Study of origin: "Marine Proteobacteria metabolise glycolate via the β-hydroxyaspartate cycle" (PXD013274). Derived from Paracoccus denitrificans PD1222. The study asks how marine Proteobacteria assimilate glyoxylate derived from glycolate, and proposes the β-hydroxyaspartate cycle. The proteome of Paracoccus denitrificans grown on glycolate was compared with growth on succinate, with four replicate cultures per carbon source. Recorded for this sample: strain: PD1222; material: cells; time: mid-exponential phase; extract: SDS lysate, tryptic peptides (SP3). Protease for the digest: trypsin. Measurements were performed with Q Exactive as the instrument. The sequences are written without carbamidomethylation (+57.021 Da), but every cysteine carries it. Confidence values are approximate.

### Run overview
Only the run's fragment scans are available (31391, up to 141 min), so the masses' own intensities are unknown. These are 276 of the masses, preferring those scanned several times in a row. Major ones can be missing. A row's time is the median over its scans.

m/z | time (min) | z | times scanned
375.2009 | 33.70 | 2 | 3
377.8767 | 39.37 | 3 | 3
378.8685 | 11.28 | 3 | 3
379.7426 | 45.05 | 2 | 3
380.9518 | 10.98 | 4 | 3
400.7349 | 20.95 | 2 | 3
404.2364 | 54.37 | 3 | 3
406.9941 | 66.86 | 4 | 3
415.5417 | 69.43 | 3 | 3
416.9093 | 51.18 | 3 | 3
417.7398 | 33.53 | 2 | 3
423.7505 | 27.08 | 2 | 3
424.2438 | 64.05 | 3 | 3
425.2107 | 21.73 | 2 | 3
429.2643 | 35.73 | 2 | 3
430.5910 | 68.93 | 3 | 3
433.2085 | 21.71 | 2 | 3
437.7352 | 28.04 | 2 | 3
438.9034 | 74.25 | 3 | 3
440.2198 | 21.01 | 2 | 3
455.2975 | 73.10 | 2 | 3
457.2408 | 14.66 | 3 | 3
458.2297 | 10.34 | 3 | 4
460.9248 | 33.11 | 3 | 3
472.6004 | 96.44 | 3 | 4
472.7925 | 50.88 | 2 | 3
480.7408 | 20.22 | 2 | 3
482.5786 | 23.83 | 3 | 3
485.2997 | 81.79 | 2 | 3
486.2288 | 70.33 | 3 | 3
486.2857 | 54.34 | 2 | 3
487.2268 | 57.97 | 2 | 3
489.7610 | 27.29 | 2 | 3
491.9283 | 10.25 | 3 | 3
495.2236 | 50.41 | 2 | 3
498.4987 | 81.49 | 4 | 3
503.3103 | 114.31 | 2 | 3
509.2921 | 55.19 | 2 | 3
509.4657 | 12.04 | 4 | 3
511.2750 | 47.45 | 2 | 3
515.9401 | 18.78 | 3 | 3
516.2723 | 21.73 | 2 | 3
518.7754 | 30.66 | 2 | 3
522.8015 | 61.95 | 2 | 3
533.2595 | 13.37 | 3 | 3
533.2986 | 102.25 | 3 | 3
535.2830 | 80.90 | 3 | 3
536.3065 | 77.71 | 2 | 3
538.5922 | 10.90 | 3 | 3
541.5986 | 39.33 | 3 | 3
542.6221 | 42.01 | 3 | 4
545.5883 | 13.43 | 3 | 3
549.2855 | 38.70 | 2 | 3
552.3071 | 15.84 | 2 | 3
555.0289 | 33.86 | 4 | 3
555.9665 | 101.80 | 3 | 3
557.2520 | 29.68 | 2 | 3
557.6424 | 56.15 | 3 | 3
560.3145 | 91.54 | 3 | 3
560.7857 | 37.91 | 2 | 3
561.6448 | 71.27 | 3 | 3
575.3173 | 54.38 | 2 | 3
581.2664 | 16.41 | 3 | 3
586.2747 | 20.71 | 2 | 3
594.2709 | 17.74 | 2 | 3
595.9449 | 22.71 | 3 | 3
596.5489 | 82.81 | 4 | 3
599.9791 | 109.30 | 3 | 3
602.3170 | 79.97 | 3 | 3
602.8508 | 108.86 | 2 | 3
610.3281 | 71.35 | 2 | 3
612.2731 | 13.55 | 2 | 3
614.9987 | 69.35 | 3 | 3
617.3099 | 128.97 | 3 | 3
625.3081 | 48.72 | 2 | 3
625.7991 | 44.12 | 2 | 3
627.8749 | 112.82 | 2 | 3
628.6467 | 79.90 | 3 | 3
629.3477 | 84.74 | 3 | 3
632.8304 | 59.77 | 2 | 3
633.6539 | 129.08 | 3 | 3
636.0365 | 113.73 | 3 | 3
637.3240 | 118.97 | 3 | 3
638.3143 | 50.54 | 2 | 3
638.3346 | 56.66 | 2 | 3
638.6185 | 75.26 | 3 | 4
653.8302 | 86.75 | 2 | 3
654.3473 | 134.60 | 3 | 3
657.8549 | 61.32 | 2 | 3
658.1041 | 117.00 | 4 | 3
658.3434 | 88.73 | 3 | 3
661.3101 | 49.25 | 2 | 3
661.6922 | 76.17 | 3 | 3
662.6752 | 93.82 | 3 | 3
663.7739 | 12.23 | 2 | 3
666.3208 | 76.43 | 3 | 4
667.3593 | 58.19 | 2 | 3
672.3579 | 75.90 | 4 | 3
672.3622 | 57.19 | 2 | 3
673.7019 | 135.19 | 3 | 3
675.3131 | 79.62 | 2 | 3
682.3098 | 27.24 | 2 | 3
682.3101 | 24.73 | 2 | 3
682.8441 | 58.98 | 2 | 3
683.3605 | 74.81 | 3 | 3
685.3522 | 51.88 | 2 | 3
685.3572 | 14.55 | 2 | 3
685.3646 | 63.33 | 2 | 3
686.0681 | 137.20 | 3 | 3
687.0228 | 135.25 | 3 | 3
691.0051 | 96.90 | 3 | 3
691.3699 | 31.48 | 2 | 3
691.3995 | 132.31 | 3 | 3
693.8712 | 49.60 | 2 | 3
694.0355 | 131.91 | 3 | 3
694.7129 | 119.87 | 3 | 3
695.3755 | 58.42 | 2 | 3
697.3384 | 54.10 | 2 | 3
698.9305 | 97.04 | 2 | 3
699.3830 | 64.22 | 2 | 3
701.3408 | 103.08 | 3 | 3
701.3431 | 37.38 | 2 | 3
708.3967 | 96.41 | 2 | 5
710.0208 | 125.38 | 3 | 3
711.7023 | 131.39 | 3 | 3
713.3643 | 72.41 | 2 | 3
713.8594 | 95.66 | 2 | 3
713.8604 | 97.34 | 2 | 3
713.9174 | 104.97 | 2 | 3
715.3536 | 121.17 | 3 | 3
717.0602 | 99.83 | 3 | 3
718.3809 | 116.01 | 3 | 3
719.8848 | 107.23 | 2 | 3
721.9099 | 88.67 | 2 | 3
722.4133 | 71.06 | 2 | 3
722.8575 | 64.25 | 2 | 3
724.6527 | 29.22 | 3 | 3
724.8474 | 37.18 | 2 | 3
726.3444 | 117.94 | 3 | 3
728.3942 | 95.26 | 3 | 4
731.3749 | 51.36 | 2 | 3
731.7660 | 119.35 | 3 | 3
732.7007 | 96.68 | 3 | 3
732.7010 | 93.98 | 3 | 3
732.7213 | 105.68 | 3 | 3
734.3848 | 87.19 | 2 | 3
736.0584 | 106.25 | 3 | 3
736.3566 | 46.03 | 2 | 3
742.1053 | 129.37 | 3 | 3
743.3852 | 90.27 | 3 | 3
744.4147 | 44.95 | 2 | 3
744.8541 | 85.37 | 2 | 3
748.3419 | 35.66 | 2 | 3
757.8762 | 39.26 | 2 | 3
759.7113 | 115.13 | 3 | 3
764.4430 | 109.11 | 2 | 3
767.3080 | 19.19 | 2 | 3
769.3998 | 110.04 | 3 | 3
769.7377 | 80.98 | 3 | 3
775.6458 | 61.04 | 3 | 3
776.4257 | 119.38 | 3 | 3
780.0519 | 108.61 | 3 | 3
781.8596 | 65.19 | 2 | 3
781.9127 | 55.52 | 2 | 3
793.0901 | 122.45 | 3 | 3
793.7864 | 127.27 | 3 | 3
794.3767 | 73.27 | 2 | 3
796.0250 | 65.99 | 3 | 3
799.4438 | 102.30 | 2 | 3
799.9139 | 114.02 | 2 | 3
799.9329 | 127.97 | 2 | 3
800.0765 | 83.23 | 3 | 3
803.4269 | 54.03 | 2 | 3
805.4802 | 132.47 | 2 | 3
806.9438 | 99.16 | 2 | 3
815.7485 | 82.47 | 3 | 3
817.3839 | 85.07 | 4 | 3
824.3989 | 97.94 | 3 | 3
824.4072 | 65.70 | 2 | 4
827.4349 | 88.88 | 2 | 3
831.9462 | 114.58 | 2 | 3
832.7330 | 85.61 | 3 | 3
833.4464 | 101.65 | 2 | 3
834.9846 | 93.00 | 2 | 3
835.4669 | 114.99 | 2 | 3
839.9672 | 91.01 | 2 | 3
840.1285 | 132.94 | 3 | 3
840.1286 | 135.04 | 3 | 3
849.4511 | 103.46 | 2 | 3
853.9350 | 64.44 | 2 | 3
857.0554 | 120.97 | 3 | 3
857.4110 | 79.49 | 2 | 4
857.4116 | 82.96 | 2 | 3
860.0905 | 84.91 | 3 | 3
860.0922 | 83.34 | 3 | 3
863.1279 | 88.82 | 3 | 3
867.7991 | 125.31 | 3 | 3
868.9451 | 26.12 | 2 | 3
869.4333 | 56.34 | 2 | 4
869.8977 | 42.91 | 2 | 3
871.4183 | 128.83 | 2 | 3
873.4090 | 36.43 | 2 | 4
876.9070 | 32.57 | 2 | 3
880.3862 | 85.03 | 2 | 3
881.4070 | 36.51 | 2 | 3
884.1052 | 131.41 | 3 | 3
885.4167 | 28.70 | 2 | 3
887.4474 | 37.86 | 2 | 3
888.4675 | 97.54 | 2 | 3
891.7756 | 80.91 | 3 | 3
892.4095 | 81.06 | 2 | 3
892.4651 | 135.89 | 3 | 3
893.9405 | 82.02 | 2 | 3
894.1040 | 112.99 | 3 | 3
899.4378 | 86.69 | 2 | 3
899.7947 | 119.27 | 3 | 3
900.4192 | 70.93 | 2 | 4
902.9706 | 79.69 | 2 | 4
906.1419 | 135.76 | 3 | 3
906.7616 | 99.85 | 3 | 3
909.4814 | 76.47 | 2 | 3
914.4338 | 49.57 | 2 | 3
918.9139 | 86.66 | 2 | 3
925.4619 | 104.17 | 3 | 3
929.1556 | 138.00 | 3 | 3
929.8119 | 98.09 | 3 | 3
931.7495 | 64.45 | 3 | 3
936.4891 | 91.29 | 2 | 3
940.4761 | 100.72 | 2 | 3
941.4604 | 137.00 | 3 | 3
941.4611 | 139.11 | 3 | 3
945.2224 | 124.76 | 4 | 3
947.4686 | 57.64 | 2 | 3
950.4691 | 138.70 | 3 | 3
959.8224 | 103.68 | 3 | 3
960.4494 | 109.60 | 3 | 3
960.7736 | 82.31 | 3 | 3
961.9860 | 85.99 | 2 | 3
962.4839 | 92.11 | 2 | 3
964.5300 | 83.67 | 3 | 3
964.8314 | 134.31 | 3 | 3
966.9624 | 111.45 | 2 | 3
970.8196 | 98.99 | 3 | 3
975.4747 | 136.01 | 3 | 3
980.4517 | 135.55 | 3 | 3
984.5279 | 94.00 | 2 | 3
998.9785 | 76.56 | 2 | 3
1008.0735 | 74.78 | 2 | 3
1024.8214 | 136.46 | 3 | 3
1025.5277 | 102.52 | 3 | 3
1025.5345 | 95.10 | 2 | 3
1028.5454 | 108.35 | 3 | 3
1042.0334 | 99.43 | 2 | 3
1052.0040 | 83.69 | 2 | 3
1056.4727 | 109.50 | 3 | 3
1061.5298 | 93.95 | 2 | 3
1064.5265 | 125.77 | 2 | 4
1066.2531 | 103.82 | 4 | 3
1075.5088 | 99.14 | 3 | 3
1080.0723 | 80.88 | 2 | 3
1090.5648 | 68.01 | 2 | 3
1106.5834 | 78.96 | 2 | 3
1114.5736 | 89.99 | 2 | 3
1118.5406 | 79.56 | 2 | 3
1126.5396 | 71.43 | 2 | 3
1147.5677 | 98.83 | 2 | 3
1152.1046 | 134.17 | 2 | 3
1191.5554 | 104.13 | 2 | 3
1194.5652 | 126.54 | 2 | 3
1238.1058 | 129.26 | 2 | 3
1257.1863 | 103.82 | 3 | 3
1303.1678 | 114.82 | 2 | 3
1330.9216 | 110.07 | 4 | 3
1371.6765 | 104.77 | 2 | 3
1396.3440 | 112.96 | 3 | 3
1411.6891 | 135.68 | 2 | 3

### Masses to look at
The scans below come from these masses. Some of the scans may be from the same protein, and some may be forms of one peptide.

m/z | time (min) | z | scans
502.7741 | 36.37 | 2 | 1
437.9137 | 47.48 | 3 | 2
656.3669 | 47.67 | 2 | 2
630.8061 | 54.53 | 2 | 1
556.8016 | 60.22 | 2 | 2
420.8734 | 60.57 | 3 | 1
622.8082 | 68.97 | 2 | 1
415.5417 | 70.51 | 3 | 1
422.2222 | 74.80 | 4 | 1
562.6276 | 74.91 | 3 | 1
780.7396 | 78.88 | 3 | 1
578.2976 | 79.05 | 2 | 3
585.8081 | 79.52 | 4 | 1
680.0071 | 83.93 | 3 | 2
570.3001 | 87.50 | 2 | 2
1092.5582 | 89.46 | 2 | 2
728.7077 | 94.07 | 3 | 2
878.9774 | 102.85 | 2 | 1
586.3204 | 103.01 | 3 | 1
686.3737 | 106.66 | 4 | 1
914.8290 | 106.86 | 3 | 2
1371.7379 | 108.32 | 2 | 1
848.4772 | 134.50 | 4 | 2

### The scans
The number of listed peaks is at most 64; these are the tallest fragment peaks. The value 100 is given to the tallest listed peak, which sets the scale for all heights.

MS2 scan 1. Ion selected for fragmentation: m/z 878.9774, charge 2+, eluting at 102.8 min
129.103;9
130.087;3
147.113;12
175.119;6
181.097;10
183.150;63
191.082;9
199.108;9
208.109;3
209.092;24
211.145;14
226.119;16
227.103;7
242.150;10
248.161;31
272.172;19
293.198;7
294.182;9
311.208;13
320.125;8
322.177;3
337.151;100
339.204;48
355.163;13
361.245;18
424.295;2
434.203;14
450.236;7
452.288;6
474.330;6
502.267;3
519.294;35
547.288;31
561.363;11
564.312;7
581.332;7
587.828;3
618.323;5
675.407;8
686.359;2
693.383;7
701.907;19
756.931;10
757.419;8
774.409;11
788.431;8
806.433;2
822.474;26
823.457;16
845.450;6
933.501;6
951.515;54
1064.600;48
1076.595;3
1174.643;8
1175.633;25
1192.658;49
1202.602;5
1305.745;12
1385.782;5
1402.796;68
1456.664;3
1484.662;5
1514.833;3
Assignment: EPQPIQIEFNSLLTK
Probability correct: 99%
Source protein: Large ribosomal subunit protein bL25 (rplY, A1B9E9)
Marked peaks: y1-18 (129.103), y1-17 (130.087), y1 (147.113), PI-28 internal (183.150), a2 (199.108), b2-18 (209.092), PI internal (211.145), PQ internal (226.119), b2 (227.103), IQ internal (242.150), y2 (248.161), b3-18 (337.151), QPI internal (339.204), b3 (355.163), y3 (361.245), b4-18 (434.203), PIQI internal (452.288), y4 (474.330), b5-18 (547.288), y5 (561.363), PQPIQ internal (564.312), PIQIE internal (581.332), y10-18^2+ (587.828), y6 (675.407), y12-17^2+ (693.383), y12^2+ (701.907), y13-18^2+ (756.931), y13-17^2+ (757.419), b7-18 (788.431), y7 (822.474), y8-18 (933.501), y8 (951.515), y9 (1064.600), y10-18 (1174.643), y10-17 (1175.633), y10 (1192.658), y11 (1305.745), y12-17 (1385.782), y12 (1402.796)

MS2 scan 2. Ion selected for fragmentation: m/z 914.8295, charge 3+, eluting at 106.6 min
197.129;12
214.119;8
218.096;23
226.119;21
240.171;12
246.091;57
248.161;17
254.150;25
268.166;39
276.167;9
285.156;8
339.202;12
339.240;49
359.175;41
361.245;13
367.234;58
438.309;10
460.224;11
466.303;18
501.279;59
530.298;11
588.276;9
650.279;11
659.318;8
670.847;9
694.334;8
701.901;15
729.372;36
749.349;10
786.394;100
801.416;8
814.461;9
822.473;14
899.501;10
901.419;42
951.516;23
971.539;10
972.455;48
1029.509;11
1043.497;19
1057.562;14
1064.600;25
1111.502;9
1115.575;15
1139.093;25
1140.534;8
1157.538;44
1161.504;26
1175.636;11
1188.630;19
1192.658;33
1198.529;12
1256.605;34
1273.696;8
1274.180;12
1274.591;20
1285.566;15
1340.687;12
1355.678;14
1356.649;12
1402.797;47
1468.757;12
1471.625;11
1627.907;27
Compared with scan 1, the neutral mass is about 985.53 Da heavier. The peaks in common include scan 1's y2, y3, y7, y8, y9, y10, y12 and y12^2+. Moved by the same mass: scan 1's b3 to 1340.687 (b13 here).
Assignment: VPGIVYGDGKEPQPIQIEFNSLLTK
Probability correct: 99%
Source protein: Large ribosomal subunit protein bL25 (rplY, A1B9E9)
Marked peaks: b2 (197.129), y2 (248.161), b3 (254.150), PGI internal (268.166), QPI internal (339.202), a4 (339.240), y3 (361.245), b4 (367.234), a5 (438.309), b5 (466.303), PGIVY internal (530.298), b13^2+ (670.847), y12^2+ (701.901), b8 (801.416), y14^2+ (814.461), y7 (822.473), y8 (951.516), y17^2+ (971.539), y19^2+ (1057.562), y9 (1064.600), b11 (1115.575), y20^2+ (1139.093), y10-17 (1175.636), y21^2+ (1188.630), y10 (1192.658), b13 (1340.687), y12 (1402.797), y14 (1627.907)

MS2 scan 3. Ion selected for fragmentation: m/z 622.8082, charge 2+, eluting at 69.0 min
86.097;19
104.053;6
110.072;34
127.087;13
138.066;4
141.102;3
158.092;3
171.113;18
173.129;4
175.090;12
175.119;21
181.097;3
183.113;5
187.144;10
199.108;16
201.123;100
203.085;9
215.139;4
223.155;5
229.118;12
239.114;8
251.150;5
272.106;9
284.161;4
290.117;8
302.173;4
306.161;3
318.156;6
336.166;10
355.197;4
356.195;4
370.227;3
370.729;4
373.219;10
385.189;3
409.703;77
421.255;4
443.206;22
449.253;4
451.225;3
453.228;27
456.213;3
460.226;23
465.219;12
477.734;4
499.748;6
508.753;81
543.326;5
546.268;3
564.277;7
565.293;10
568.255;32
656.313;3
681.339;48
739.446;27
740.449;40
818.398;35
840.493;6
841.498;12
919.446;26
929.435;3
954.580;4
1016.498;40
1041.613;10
Assignment: DLPTHIDFMR
Probability correct: 99%
Source protein: Large ribosomal subunit protein bL25 (rplY, A1B9E9)
Marked peaks: immonium L/I (86.097), immonium M (104.053), immonium H (110.072), y1-17 (158.092), PT-28 internal (171.113), y1 (175.119), PT-18 internal (181.097), PT internal (199.108), a2 (201.123), HI-28 internal (223.155), b2 (229.118), TH internal (239.114), HI internal (251.150), y2 (306.161), PTH-18 internal (318.156), PTH internal (336.166), y6^2+ (409.703), LPTH internal (449.253), y7-18^2+ (451.225), y3 (453.228), y7^2+ (460.226), y8-18^2+ (499.748), y8^2+ (508.753), b5-18 (546.268), b5 (564.277), y9^2+ (565.293), y4 (568.255), y5 (681.339), y6 (818.398), y7 (919.446), y8 (1016.498)
Another precursor seems to contribute: AMSLTPVGIPTR [z=2] - b2 (203.085), b3 (290.117), y3 (373.219), y5 (543.326), y7 (739.446), y8 (840.493)

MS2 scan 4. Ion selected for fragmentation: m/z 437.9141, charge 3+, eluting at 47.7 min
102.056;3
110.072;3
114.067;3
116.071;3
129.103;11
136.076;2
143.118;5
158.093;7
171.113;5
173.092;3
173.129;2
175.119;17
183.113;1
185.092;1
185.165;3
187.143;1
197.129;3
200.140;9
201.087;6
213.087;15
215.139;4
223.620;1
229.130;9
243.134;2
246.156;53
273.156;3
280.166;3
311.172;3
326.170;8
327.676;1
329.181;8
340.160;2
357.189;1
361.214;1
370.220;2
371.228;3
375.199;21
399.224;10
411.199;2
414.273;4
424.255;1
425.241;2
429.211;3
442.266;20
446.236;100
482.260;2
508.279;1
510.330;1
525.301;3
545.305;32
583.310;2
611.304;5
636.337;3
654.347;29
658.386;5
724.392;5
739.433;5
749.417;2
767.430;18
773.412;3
Assignment: AKEIPDLVAEAR
Probability correct: 98%
Source protein: Large ribosomal subunit protein bL25 (rplY, A1B9E9)
Marked peaks: immonium E (102.056), VA-28 internal (143.118), y1-17 (158.093), VA internal (171.113), AE-28 internal (173.092), y1 (175.119), b2-17 (183.113), PD-28 internal (185.092), b2 (200.140), AE internal (201.087), PD internal (213.087), EI-28 internal (215.139), y4^2+ (223.620), y2-17 (229.130), EI internal (243.134), y2 (246.156), y5^2+ (273.156), b3-18 (311.172), IPD internal (326.170), b6^2+ (327.676), b3 (329.181), y3-18 (357.189), KEI internal (371.228), y3 (375.199), DLVA internal (399.224), a4 (414.273), b4-18 (424.255), b4-17 (425.241), y4-17 (429.211), b4 (442.266), y4 (446.236), y5 (545.305), b6-18 (636.337), b6 (654.347), y6 (658.386), a7 (739.433), b7-18 (749.417), b7 (767.430), y7 (773.412)

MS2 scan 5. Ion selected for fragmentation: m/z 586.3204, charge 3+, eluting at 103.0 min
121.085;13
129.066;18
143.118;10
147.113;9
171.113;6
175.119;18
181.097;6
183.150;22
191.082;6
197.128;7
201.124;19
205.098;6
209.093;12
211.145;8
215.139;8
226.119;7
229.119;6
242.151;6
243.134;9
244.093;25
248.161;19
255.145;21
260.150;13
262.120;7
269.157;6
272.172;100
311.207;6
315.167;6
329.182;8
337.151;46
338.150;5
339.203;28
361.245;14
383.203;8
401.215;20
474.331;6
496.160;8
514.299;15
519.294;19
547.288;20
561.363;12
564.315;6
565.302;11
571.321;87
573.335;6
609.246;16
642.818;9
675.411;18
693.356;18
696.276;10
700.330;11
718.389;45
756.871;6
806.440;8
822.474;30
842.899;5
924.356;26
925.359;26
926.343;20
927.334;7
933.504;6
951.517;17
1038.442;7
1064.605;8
The same neutral mass as scan 1, in a different charge state and at about the same time. Recurring here: scan 1's y2, y3, y4, y5, y6, y7, y8 and y9.
Assignment: EPQPIQIEFNSLLTK
Probability correct: 99%
Source protein: Large ribosomal subunit protein bL25 (rplY, A1B9E9)
Marked peaks: y1 (147.113), b2-18 (209.093), y2 (248.161), NSL internal (315.167), b3-18 (337.151), QPI internal (339.203), y3 (361.245), y4 (474.331), b5-18 (547.288), y5 (561.363), PQPIQ internal (564.315), b5 (565.302), y6 (675.411), b6 (693.356), b7 (806.440), y7 (822.474), y8-18 (933.504), y8 (951.517), y9 (1064.605)

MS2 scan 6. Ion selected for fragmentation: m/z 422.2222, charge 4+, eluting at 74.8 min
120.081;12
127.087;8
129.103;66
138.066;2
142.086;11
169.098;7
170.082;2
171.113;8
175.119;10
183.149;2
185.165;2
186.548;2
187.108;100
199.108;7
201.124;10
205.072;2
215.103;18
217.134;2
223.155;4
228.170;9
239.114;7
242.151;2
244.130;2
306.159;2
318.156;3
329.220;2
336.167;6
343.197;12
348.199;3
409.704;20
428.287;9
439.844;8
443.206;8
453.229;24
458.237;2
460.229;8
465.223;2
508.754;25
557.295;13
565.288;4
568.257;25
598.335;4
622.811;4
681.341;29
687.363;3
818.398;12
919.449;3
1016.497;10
Against scan 3, the neutral mass is about 441.26 Da heavier. The peaks in common include that scan's y4, y5, y6, y6^2+, y7, y7^2+, y8 and y8^2+.
Assignment: DVVKDLPTHIDFMR
Probability correct: 99%
Source protein: Large ribosomal subunit protein bL25 (rplY, A1B9E9)
Marked peaks: immonium F (120.081), PT-28 internal (171.113), y1 (175.119), a2 (187.108), PT internal (199.108), b2 (215.103), VK internal (228.170), TH internal (239.114), KD internal (244.130), y2 (306.159), PTH-18 internal (318.156), PTH internal (336.167), VKD internal (343.197), y6^2+ (409.704), y3 (453.229), y11^3+ (458.237), y7^2+ (460.229), y8^2+ (508.754), b5 (557.295), y4 (568.257), y10^2+ (622.811), y5 (681.341), y6 (818.398), y7 (919.449), y8 (1016.497)

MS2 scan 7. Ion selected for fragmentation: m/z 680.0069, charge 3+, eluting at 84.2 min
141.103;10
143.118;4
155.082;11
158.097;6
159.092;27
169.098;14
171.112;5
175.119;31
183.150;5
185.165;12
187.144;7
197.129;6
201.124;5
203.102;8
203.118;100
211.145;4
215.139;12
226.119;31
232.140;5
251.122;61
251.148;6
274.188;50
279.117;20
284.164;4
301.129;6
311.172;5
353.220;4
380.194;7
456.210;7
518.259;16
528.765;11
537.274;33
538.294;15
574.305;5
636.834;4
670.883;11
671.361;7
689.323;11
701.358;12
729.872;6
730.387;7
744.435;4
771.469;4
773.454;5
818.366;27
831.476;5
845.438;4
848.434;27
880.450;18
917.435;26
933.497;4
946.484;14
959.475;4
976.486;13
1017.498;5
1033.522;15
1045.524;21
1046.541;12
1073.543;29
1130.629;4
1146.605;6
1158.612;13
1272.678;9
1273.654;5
Assignment: FMSTLWNLKVEGQDDVR
Probability correct: 99%
Source protein: Large ribosomal subunit protein bL25 (rplY, A1B9E9)
Marked peaks: immonium W (159.092), y1 (175.119), a2 (251.122), y2 (274.188), b2 (279.117), y11^2+ (636.834), y6 (689.323), y12^2+ (729.872), y7 (818.366), y15^2+ (880.450), y8 (917.435), y9 (1045.524), y10 (1158.612)

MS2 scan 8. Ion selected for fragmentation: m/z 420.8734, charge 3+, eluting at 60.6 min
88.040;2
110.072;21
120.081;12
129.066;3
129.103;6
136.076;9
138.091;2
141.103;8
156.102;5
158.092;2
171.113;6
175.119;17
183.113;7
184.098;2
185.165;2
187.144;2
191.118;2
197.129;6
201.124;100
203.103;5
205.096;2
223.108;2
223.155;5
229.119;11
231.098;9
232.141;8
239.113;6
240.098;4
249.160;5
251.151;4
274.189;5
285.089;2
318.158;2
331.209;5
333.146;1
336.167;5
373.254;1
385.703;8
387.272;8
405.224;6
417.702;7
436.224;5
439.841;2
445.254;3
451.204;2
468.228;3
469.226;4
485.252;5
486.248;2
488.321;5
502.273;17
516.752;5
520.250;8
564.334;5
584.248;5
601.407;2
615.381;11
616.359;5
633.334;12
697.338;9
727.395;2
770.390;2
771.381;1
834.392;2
Against scan 3, the neutral mass is about 16.00 Da heavier. Recurring here: scan 3's b2 and y1. Shifted by that mass, divided by the ion's charge: that scan's y3 to 469.226, y4 to 584.248, y5 to 697.338, y6 to 834.392, y6^2+ to 417.702.
Assignment: DLPTHIDFM(ox)R
Probability correct: 99%
Source protein: Large ribosomal subunit protein bL25 (rplY, A1B9E9)
Marked peaks: a1 (88.040), immonium H (110.072), immonium F (120.081), y1-17 (158.092), y1 (175.119), a2 (201.124), HI-28 internal (223.155), b2 (229.119), TH internal (239.113), HI internal (251.151), PTH-18 internal (318.158), PTH internal (336.167), y6-64^2+ (385.703), y3-64 (405.224), y6^2+ (417.702), y7-64^2+ (436.224), y7^2+ (468.228), y3 (469.226), y8^2+ (516.752), y4-64 (520.250), y4 (584.248), y5-64 (633.334), y5 (697.338), y6 (834.392)

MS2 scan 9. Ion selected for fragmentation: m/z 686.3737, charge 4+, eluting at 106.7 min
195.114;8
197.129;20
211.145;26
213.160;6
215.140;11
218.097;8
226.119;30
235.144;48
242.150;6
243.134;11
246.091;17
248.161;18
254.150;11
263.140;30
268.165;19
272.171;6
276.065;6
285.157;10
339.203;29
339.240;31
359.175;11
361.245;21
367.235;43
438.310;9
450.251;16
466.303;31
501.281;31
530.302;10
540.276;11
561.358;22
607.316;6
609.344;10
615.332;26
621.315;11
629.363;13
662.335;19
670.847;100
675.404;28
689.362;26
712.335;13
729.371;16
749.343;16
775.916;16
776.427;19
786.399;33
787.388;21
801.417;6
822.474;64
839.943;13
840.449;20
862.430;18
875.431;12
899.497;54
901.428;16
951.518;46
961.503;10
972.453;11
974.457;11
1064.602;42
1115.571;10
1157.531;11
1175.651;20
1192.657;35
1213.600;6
The same neutral mass as scan 2, in a different charge state and at about the same time. Shared peaks include that scan's b11, b13^2+, y2, y3, y7, y8, y9 and y10.
Assignment: VPGIVYGDGKEPQPIQIEFNSLLTK
Probability correct: 99%
Source protein: Large ribosomal subunit protein bL25 (rplY, A1B9E9)
Marked peaks: b2 (197.129), PI internal (211.145), IV internal (213.160), LT internal (215.140), PQ internal (226.119), VY-28 internal (235.144), IQ internal (242.150), IE internal (243.134), y2 (248.161), b3 (254.150), VY internal (263.140), PGI internal (268.165), QPI internal (339.203), a4 (339.240), y3 (361.245), b4 (367.235), a5 (438.310), b5 (466.303), PGIVY internal (530.302), y5 (561.358), b6 (629.363), b13-17^2+ (662.335), b13^2+ (670.847), y6 (675.404), b15^2+ (775.916), b8 (801.417), y7 (822.474), b16^2+ (839.943), b16^2+ 13C (840.449), y8 (951.518), y9 (1064.602), b11 (1115.571), y10 (1192.657)

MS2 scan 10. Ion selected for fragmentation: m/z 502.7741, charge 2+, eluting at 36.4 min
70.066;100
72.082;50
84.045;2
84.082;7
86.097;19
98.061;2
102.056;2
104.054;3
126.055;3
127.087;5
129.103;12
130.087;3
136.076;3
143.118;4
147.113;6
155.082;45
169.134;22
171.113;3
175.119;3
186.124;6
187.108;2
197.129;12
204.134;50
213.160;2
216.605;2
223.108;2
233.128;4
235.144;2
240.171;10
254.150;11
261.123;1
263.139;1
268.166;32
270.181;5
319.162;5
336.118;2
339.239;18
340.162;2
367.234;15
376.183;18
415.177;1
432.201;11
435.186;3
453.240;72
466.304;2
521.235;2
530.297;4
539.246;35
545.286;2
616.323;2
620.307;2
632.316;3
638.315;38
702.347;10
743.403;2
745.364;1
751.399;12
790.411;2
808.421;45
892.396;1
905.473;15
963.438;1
Against scan 9, the neutral mass is about 1737.93 Da lighter. Recurring here: scan 9's b2, b3, b4 and b5.
Assignment: VPGIVYGDGK
Probability correct: 99%
Source protein: Large ribosomal subunit protein bL25 (rplY, A1B9E9)
Marked peaks: immonium P (70.066), immonium V (72.082), immonium K-17 (84.082), immonium L/I (86.097), PG-28 internal (127.087), y1-18 (129.103), y1-17 (130.087), immonium Y (136.076), GI-28 internal (143.118), y1 (147.113), PG internal (155.082), a2 (169.134), GI internal (171.113), y2-18 (186.124), y2-17 (187.108), b2 (197.129), y2 (204.134), IV internal (213.160), VY-28 internal (235.144), b3 (254.150), y5-18^2+ (261.123), VY internal (263.139), PGI internal (268.166), GIV internal (270.181), y3 (319.162), YGD internal (336.118), a4 (339.239), b4 (367.234), y4 (376.183), VYGD internal (435.186), y9^2+ (453.240), b5 (466.304), y5-18 (521.235), PGIVY internal (530.297), y5 (539.246), y6-18 (620.307), y6 (638.315), y7 (751.399), y8-18 (790.411), y8 (808.421), y9 (905.473)

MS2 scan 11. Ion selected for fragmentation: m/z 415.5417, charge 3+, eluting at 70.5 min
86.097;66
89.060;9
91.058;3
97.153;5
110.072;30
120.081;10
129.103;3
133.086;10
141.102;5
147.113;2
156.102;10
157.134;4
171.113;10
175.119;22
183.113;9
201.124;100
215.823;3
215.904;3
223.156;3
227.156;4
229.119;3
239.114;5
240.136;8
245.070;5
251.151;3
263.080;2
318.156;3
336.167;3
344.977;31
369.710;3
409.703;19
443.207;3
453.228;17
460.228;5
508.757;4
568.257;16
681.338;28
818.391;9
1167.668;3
Same neutral mass as scan 3, at another charge, but 2 min later. Shared peaks include that scan's y1, y3, y4, y5, y6, y6^2+, y7^2+ and y8^2+.
Assignment: DLPTHIDFMR
Probability correct: 99%
Source protein: Large ribosomal subunit protein bL25 (rplY, A1B9E9)
Marked peaks: immonium L/I (86.097), immonium H (110.072), immonium F (120.081), y1 (175.119), a2 (201.124), HI-28 internal (223.156), b2 (229.119), TH internal (239.114), HI internal (251.151), PTH-18 internal (318.156), PTH internal (336.167), y6^2+ (409.703), y3 (453.228), y7^2+ (460.228), y8^2+ (508.757), y4 (568.257), y5 (681.338), y6 (818.391)

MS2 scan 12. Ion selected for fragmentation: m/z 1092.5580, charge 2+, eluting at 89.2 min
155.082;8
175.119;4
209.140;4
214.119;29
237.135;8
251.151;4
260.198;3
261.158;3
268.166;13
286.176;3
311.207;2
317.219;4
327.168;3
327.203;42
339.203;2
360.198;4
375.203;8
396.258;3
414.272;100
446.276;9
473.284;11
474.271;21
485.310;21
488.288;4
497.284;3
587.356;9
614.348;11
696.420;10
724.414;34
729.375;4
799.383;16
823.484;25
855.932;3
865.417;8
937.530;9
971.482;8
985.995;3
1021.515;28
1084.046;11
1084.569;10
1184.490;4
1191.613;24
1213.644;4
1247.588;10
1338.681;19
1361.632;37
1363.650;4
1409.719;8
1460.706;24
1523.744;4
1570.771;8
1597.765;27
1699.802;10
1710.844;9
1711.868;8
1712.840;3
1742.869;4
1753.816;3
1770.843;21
Assignment: VNLFIHVNFENQDEAPGLK
Probability correct: 99%
Source protein: Large ribosomal subunit protein bL25 (rplY, A1B9E9)
Marked peaks: PG internal (155.082), HV-28 internal (209.140), b2 (214.119), HV internal (237.135), IH internal (251.151), y2 (260.198), LF internal (261.158), PGL internal (268.166), y3 (317.219), b3 (327.203), APGL internal (339.203), NLF internal (375.203), y4-18 (396.258), y4 (414.272), a4 (446.276), b4 (474.271), y5 (485.310), NLFI internal (488.288), b5 (587.356), y6 (614.348), a6 (696.420), b6 (724.414), y7 (729.375), y14^2+ (799.383), b7 (823.484), y15^2+ (855.932), b8 (937.530), y9 (971.482), y17^2+ (985.995), precursor-17^2+ (1084.046), b10 (1213.644), y11 (1247.588), y12 (1361.632), y13 (1460.706), b13 (1570.771), y14 (1597.765), b14 (1699.802), y15 (1710.844), b15-17 (1753.816), b15 (1770.843)

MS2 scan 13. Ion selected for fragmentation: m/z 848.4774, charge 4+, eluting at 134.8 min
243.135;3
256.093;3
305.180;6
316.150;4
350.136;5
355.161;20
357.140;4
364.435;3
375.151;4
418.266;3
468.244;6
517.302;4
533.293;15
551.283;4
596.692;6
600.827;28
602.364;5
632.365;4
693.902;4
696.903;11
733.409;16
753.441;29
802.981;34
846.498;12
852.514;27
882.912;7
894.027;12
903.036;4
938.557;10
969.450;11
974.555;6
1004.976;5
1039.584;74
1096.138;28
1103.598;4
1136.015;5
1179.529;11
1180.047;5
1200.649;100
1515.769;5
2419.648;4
Assignment: RGGTLVVVRPEVELVVTASDIPEQITVDLTGK
Probability correct: 99%
Source protein: Large ribosomal subunit protein bL25 (rplY, A1B9E9)
Marked peaks: EL internal (243.135), y3 (305.180), SDI internal (316.150), PEQ internal (355.161), TASD internal (375.151), y4 (418.266), IPEQ internal (468.244), y5 (533.293), y11^2+ (600.827), b17^3+ (602.364), y6 (632.365), b13^2+ (696.903), y7 (733.409), b14^2+ (753.441), b15^2+ (802.981), y8 (846.498), b16^2+ (852.514), b17-18^2+ (894.027), b17^2+ (903.036), b18^2+ (938.557), y9 (974.555), b20^2+ (1039.584), b21^2+ (1096.138), y10 (1103.598), y11 (1200.649)

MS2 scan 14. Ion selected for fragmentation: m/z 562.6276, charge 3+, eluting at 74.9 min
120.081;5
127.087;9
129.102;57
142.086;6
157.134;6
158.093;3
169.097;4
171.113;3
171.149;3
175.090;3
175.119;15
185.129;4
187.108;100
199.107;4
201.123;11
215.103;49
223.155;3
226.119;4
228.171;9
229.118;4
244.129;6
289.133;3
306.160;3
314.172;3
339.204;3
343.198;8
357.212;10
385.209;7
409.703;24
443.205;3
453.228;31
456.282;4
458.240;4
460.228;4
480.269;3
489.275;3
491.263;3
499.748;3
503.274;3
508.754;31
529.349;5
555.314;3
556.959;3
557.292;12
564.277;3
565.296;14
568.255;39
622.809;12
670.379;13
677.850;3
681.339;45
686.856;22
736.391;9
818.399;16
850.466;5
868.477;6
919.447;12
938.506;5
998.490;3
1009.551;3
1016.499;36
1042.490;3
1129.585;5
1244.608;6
Same neutral mass as scan 6, at another charge and at about the same time. Recurring here: that scan's y6, y6^2+, y7, y7^2+, y8, y8^2+, y10^2+ and y11^3+.
Assignment: DVVKDLPTHIDFMR
Probability correct: 99%
Source protein: Large ribosomal subunit protein bL25 (rplY, A1B9E9)
Marked peaks: immonium F (120.081), y1-17 (158.093), PT-28 internal (171.113), y1 (175.119), a2 (187.108), PT internal (199.107), DL-28 internal (201.123), b2 (215.103), VK internal (228.171), DL internal (229.118), KD internal (244.129), y2-17 (289.133), y2 (306.160), b3 (314.172), VKD internal (343.198), KDL internal (357.212), y6^2+ (409.703), y3 (453.228), VKDL internal (456.282), y11^3+ (458.240), y7^2+ (460.228), y12^3+ (491.263), y8-18^2+ (499.748), b9^2+ (503.274), y8^2+ (508.754), b5 (557.292), PTHID internal (564.277), y9^2+ (565.296), y4 (568.255), y10^2+ (622.809), b6 (670.379), y11-18^2+ (677.850), y5 (681.339), y11^2+ (686.856), y12^2+ (736.391), y6 (818.399), b8-18 (850.466), b8 (868.477), y7 (919.447), y8-18 (998.490), y8 (1016.499), y9 (1129.585), y10 (1244.608)

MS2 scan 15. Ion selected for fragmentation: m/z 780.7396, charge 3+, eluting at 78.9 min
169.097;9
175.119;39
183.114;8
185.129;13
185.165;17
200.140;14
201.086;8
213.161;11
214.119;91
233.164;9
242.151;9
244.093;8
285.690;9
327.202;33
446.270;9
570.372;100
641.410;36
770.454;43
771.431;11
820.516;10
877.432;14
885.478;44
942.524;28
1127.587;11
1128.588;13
Against scan 12, the neutral mass is about 156.10 Da heavier. Shared peaks include scan 12's b2 and b3. Shifted by that mass: scan 12's y4 to 570.372 (y5 here), y5 to 641.410 (y6 here), y6 to 770.454 (y7 here), y7 to 885.478 (y8 here), y9 to 1127.587 (y10 here).
Assignment: VNLFIHVNFENQDEAPGLKR
Probability correct: 90%
Source protein: Large ribosomal subunit protein bL25 (rplY, A1B9E9)
Marked peaks: AP internal (169.097), y1 (175.119), y3-17^2+ (200.140), EA internal (201.086), b2 (214.119), EN internal (244.093), y5^2+ (285.690), b3 (327.202), y5 (570.372), y6 (641.410), y7 (770.454), y15^2+ (877.432), y8 (885.478), y10 (1127.587), y10 13C (1128.588)

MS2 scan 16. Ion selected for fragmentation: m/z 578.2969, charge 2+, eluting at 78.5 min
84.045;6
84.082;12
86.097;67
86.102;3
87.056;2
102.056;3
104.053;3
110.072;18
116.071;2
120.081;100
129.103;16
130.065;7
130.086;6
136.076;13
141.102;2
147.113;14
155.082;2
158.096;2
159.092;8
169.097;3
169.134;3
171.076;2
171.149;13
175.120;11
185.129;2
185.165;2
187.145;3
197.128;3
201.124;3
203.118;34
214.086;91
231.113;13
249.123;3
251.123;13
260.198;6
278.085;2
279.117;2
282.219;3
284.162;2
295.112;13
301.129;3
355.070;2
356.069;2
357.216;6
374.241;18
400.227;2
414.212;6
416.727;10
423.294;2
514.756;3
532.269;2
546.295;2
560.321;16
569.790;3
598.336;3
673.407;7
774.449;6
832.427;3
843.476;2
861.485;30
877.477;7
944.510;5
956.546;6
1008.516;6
Assignment: FM(ox)STLWNLK
Probability correct: 99%
Source protein: Large ribosomal subunit protein bL25 (rplY, A1B9E9)
Marked peaks: immonium K-17 (84.082), immonium L/I (86.097), immonium N (87.056), immonium M (104.053), immonium F (120.081), y1-18 (129.103), y1-17 (130.086), y1 (147.113), immonium W (159.092), b2-64 (231.113), y2 (260.198), b2 (295.112), WN internal (301.129), y3-17 (357.216), y3 (374.241), LWN internal (414.212), precursor-64^2+ (546.295), y4 (560.321), precursor-17^2+ (569.790), y5 (673.407), y6 (774.449), y7-18 (843.476), y7 (861.485), y8 (1008.516)

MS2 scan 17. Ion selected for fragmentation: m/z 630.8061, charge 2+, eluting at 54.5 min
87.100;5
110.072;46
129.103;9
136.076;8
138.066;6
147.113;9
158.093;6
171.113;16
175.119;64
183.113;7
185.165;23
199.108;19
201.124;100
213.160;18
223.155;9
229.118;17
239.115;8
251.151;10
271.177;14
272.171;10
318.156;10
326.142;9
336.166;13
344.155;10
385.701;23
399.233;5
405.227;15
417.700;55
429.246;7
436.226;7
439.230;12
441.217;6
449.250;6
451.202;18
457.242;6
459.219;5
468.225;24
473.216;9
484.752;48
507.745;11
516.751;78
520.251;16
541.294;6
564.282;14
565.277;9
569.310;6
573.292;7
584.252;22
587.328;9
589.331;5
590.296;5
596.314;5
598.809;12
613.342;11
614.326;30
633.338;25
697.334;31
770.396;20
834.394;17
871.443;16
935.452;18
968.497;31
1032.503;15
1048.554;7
The same neutral mass as scan 8, in a different charge state, but 6 min earlier. The peaks in common include scan 8's b2, y1, y4, y5, y6, y6^2+, y7^2+ and y8^2+.
Assignment: DLPTHIDFM(ox)R
Probability correct: 99%
Source protein: Large ribosomal subunit protein bL25 (rplY, A1B9E9)
Marked peaks: immonium H (110.072), y1-17 (158.093), PT-28 internal (171.113), y1 (175.119), PT internal (199.108), a2 (201.124), HI-28 internal (223.155), b2 (229.118), TH internal (239.115), HI internal (251.151), PTH-18 internal (318.156), PTH internal (336.166), y6-64^2+ (385.701), y3-64 (405.227), y6^2+ (417.700), y7-64^2+ (436.226), LPTH internal (449.250), y7-18^2+ (459.219), y7^2+ (468.225), y8-64^2+ (484.752), y8-18^2+ (507.745), y8^2+ (516.751), y4-64 (520.251), y9-64^2+ (541.294), b5 (564.282), y9^2+ (573.292), y4 (584.252), precursor-64^2+ (598.809), y5-64 (633.338), y5 (697.334), y6-64 (770.396), y6 (834.394), y7-64 (871.443), y7 (935.452), y8-64 (968.497), y8 (1032.503)

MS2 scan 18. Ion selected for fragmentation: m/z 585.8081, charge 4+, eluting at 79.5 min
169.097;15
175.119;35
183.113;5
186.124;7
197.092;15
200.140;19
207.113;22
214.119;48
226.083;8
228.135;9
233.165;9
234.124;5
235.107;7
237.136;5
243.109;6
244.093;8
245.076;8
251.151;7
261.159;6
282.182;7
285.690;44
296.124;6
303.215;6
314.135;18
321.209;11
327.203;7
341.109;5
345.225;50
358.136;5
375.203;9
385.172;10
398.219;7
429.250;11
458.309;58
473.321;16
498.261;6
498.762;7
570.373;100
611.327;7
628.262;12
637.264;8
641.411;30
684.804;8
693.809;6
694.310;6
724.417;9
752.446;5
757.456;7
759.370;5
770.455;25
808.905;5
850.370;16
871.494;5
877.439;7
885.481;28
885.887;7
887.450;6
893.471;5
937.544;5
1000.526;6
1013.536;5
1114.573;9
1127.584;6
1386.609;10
Same neutral mass as scan 15, in a different charge state. The peaks in common include that scan's y1, y5, y5^2+, y6, y7, y8, y10 and y15^2+.
Assignment: VNLFIHVNFENQDEAPGLKR
Probability correct: 99%
Source protein: Large ribosomal subunit protein bL25 (rplY, A1B9E9)
Marked peaks: AP internal (169.097), y1 (175.119), a2 (186.124), b2-17 (197.092), y3-17^2+ (200.140), b2 (214.119), EN-18 internal (226.083), NL internal (228.135), LF-28 internal (233.165), HV internal (237.136), NQ internal (243.109), EN internal (244.093), DE internal (245.076), IH internal (251.151), LF internal (261.159), y5^2+ (285.690), y2 (303.215), y6^2+ (321.209), b3 (327.203), NQD internal (358.136), NLF internal (375.203), FIH internal (398.219), y4 (473.321), y9-17^2+ (498.762), y5 (570.373), y6 (641.411), b6 (724.417), y7-18 (752.446), y13^2+ (759.370), y7 (770.455), y14^2+ (808.905), y15^2+ (877.439), y8 (885.481), y9 (1013.536), y10 (1127.584)
Another precursor seems to contribute: AYEDGGHAYHATLPTDALLGLR [z=4] - b2 (235.107), y3 (345.225), y4 (458.309), y7 (757.456), b13 (1386.609)

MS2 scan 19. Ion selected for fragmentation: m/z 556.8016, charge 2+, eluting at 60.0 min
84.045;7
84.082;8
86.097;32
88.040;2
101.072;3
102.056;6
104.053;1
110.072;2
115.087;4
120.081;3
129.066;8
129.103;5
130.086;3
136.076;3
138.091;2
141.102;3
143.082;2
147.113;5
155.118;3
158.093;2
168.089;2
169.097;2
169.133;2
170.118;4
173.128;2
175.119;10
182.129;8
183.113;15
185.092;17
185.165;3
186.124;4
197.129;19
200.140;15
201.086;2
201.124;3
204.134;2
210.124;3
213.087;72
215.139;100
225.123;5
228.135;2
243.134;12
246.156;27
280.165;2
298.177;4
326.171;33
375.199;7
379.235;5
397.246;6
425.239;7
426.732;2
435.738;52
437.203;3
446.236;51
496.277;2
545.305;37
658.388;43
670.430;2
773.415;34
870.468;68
Relative to scan 4, this peptide measures about 199.13 Da lighter. The peaks in common include scan 4's y1, y2, y3, y4, y5, y6 and y7. Moved by the same mass: scan 4's b4 to 243.134 (b2 here).
Assignment: EIPDLVAEAR
Probability correct: 99%
Source protein: Large ribosomal subunit protein bL25 (rplY, A1B9E9)
Marked peaks: immonium E-18 (84.045), immonium L/I (86.097), immonium D (88.040), a1 (102.056), y1-17 (158.093), y1 (175.119), PD-28 internal (185.092), AE internal (201.086), PD internal (213.087), a2 (215.139), b2-18 (225.123), b2 (243.134), y2 (246.156), IPD internal (326.171), y3 (375.199), PDLV internal (425.239), y8-18^2+ (426.732), y8^2+ (435.738), b4-18 (437.203), y4 (446.236), PDLVA internal (496.277), y5 (545.305), y6 (658.388), y7 (773.415), y8 (870.468)

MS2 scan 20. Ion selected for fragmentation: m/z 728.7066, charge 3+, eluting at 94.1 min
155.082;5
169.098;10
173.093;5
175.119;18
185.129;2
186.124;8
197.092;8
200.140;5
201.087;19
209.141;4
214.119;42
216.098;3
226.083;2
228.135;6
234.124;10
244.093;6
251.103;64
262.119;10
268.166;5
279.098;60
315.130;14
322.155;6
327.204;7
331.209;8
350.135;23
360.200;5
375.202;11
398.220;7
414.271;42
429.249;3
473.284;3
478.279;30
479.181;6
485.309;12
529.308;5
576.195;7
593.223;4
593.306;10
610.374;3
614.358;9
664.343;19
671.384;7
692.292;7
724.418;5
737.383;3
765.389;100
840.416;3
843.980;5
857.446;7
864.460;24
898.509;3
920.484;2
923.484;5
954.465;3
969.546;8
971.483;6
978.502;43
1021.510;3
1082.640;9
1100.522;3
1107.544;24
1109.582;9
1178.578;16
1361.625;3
Same neutral mass as scan 12, at another charge, but 5 min later. Recurring here: scan 12's b2, b3, b6, y4, y5, y6, y9 and y12.
Assignment: VNLFIHVNFENQDEAPGLK
Probability correct: 99%
Source protein: Large ribosomal subunit protein bL25 (rplY, A1B9E9)
Marked peaks: a2 (186.124), b2-17 (197.092), b2 (214.119), PGL internal (268.166), b3 (327.204), NLF internal (375.202), FIH internal (398.220), y4 (414.271), y5 (485.309), y6 (614.358), b11^2+ (664.343), b6 (724.418), y8-17 (840.416), y8 (857.446), y9-17 (954.465), y9 (971.483), y10 (1100.522), y12 (1361.625)
Another precursor seems to contribute: DYAENVTADFGVR [z=2] - y1 (175.119), b2 (279.098), y3 (331.209), b3 (350.135), y4 (478.279), b4 (479.181), b5 (593.223), y5 (593.306), b6 (692.292), y7 (765.389), y8 (864.460), y9 (978.502), y10 (1107.544), y11 (1178.578)

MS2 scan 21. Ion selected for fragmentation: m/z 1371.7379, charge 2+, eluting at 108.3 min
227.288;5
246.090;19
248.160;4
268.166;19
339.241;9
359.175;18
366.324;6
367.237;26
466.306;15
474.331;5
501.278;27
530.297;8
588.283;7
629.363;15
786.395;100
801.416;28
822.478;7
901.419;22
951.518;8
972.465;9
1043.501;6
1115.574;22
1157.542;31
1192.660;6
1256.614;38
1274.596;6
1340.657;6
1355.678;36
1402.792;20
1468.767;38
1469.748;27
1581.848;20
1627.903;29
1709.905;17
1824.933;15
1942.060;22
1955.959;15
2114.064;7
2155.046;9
Same neutral mass as scan 9, at another charge, but 2 min later. The peaks in common include scan 9's b5, b6, b8, b11, y2, y7, y8 and y10.
Assignment: VPGIVYGDGKEPQPIQIEFNSLLTK
Probability correct: 90%
Source protein: Large ribosomal subunit protein bL25 (rplY, A1B9E9)
Marked peaks: y2 (248.160), PGI internal (268.166), a4 (339.241), b4 (367.237), b5 (466.306), y4 (474.331), PGIVY internal (530.297), b6 (629.363), b8 (801.416), y7 (822.478), y8 (951.518), b11 (1115.574), y10 (1192.660), y12 (1402.792), y14 (1627.903), y17 (1942.060)
Another precursor seems to contribute: NMITGAAQMDGAILVVNAADGPMPQTR [z=2] - b2 (246.090), b3 (359.175), y4 (501.278), b6 (588.283), y7 (786.395), y8 (901.419), y9 (972.465), y10 (1043.501), y11 (1157.542), y12 (1256.614), b13 (1274.596), y13 (1355.678), y14 (1468.767), y15 (1581.848), y17 (1709.905), y18 (1824.933), y19 (1955.959)

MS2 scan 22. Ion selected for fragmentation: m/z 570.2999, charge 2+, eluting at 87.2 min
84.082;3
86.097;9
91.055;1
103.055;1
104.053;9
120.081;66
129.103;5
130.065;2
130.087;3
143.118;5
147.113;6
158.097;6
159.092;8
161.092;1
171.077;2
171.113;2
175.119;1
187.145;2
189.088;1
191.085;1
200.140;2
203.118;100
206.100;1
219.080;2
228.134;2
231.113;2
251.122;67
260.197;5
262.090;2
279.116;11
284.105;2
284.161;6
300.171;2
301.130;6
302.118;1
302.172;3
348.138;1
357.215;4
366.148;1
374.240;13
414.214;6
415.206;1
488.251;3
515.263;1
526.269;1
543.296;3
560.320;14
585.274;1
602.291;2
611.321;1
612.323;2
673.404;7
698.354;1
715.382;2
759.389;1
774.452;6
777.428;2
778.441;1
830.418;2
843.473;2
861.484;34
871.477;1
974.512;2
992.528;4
Compared with scan 16, the neutral mass is about 15.99 Da lighter. Shared peaks include scan 16's y1, y2, y3, y4, y5, y6 and y7. Shifted by that mass: scan 16's b2 to 279.116, y8 to 992.528.
Assignment: FMSTLWNLK
Probability correct: 99%
Source protein: Large ribosomal subunit protein bL25 (rplY, A1B9E9)
Marked peaks: immonium K-17 (84.082), immonium L/I (86.097), immonium M (104.053), immonium F (120.081), y1-18 (129.103), y1-17 (130.087), y1 (147.113), immonium W (159.092), ST-28 internal (161.092), ST-18 internal (171.077), ST internal (189.088), MS-28 internal (191.085), NL-28 internal (200.140), MS internal (219.080), NL internal (228.134), a2 (251.122), y2 (260.197), b2 (279.116), STL-18 internal (284.161), LW internal (300.171), WN internal (301.130), STL internal (302.172), b3-18 (348.138), y3-17 (357.215), b3 (366.148), y3 (374.240), LWN internal (414.214), y8-17^2+ (488.251), TLWN internal (515.263), y4-17 (543.296), y4 (560.320), y5 (673.404), y6 (774.452), y7-18 (843.473), y7 (861.484), y8-18 (974.512), y8 (992.528)

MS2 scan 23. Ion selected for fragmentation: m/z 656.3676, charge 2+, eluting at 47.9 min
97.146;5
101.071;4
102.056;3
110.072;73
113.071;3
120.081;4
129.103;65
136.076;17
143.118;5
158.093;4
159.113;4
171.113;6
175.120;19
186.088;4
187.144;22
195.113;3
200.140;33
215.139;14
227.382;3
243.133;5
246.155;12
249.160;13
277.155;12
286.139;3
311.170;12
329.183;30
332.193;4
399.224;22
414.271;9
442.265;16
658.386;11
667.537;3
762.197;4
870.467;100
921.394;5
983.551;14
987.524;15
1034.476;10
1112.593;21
Same neutral mass as scan 4, in a different charge state and at about the same time. The peaks in common include scan 4's b2, b3, b4, y1, y2 and y6.
Assignment: AKEIPDLVAEAR
Probability correct: 99%
Source protein: Large ribosomal subunit protein bL25 (rplY, A1B9E9)
Marked peaks: immonium E (102.056), VA-28 internal (143.118), y1-17 (158.093), VA internal (171.113), y1 (175.120), b2 (200.140), EI-28 internal (215.139), EI internal (243.133), y2 (246.155), b3-18 (311.170), b3 (329.183), DLVA internal (399.224), a4 (414.271), b4 (442.265), y6 (658.386), y8 (870.467), y9 (983.551), y10 (1112.593)

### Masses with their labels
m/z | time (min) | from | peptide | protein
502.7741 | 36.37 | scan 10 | VPGIVYGDGK | rplY
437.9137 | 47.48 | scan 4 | AKEIPDLVAEAR | rplY
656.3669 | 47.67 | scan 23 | AKEIPDLVAEAR | rplY
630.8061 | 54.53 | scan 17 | DLPTHIDFM(ox)R | rplY
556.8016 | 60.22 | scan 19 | EIPDLVAEAR | rplY
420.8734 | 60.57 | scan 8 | DLPTHIDFM(ox)R | rplY
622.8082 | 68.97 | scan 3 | DLPTHIDFMR | rplY
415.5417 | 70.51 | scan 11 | DLPTHIDFMR | rplY
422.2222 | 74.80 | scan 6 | DVVKDLPTHIDFMR | rplY
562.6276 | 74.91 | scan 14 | DVVKDLPTHIDFMR | rplY
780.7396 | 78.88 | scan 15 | VNLFIHVNFENQDEAPGLKR | rplY
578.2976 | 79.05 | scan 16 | FM(ox)STLWNLK | rplY
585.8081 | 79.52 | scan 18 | VNLFIHVNFENQDEAPGLKR | rplY
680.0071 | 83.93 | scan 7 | FMSTLWNLKVEGQDDVR | rplY
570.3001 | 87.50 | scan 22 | FMSTLWNLK | rplY
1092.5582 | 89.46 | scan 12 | VNLFIHVNFENQDEAPGLK | rplY
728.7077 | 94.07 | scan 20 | VNLFIHVNFENQDEAPGLK | rplY
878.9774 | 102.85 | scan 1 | EPQPIQIEFNSLLTK | rplY
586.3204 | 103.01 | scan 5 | EPQPIQIEFNSLLTK | rplY
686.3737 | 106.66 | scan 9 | VPGIVYGDGKEPQPIQIEFNSLLTK | rplY
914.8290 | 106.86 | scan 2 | VPGIVYGDGKEPQPIQIEFNSLLTK | rplY
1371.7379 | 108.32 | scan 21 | VPGIVYGDGKEPQPIQIEFNSLLTK | rplY
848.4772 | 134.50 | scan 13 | RGGTLVVVRPEVELVVTASDIPEQITVDLTGK | rplY

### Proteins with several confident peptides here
- Scans 1, 2, 3, 4, 5, 6, 7, 8, 9, 10, 11, 12, 13, 14, 15, 16, 17, 18, 19, 20, 21, 22 and 23: 12 peptides of Large ribosomal subunit protein bL25 (rplY, A1B9E9). These scans cover residues 2-13, 30-54, 60-76, 85-98 and 105-155 of its 208 residues.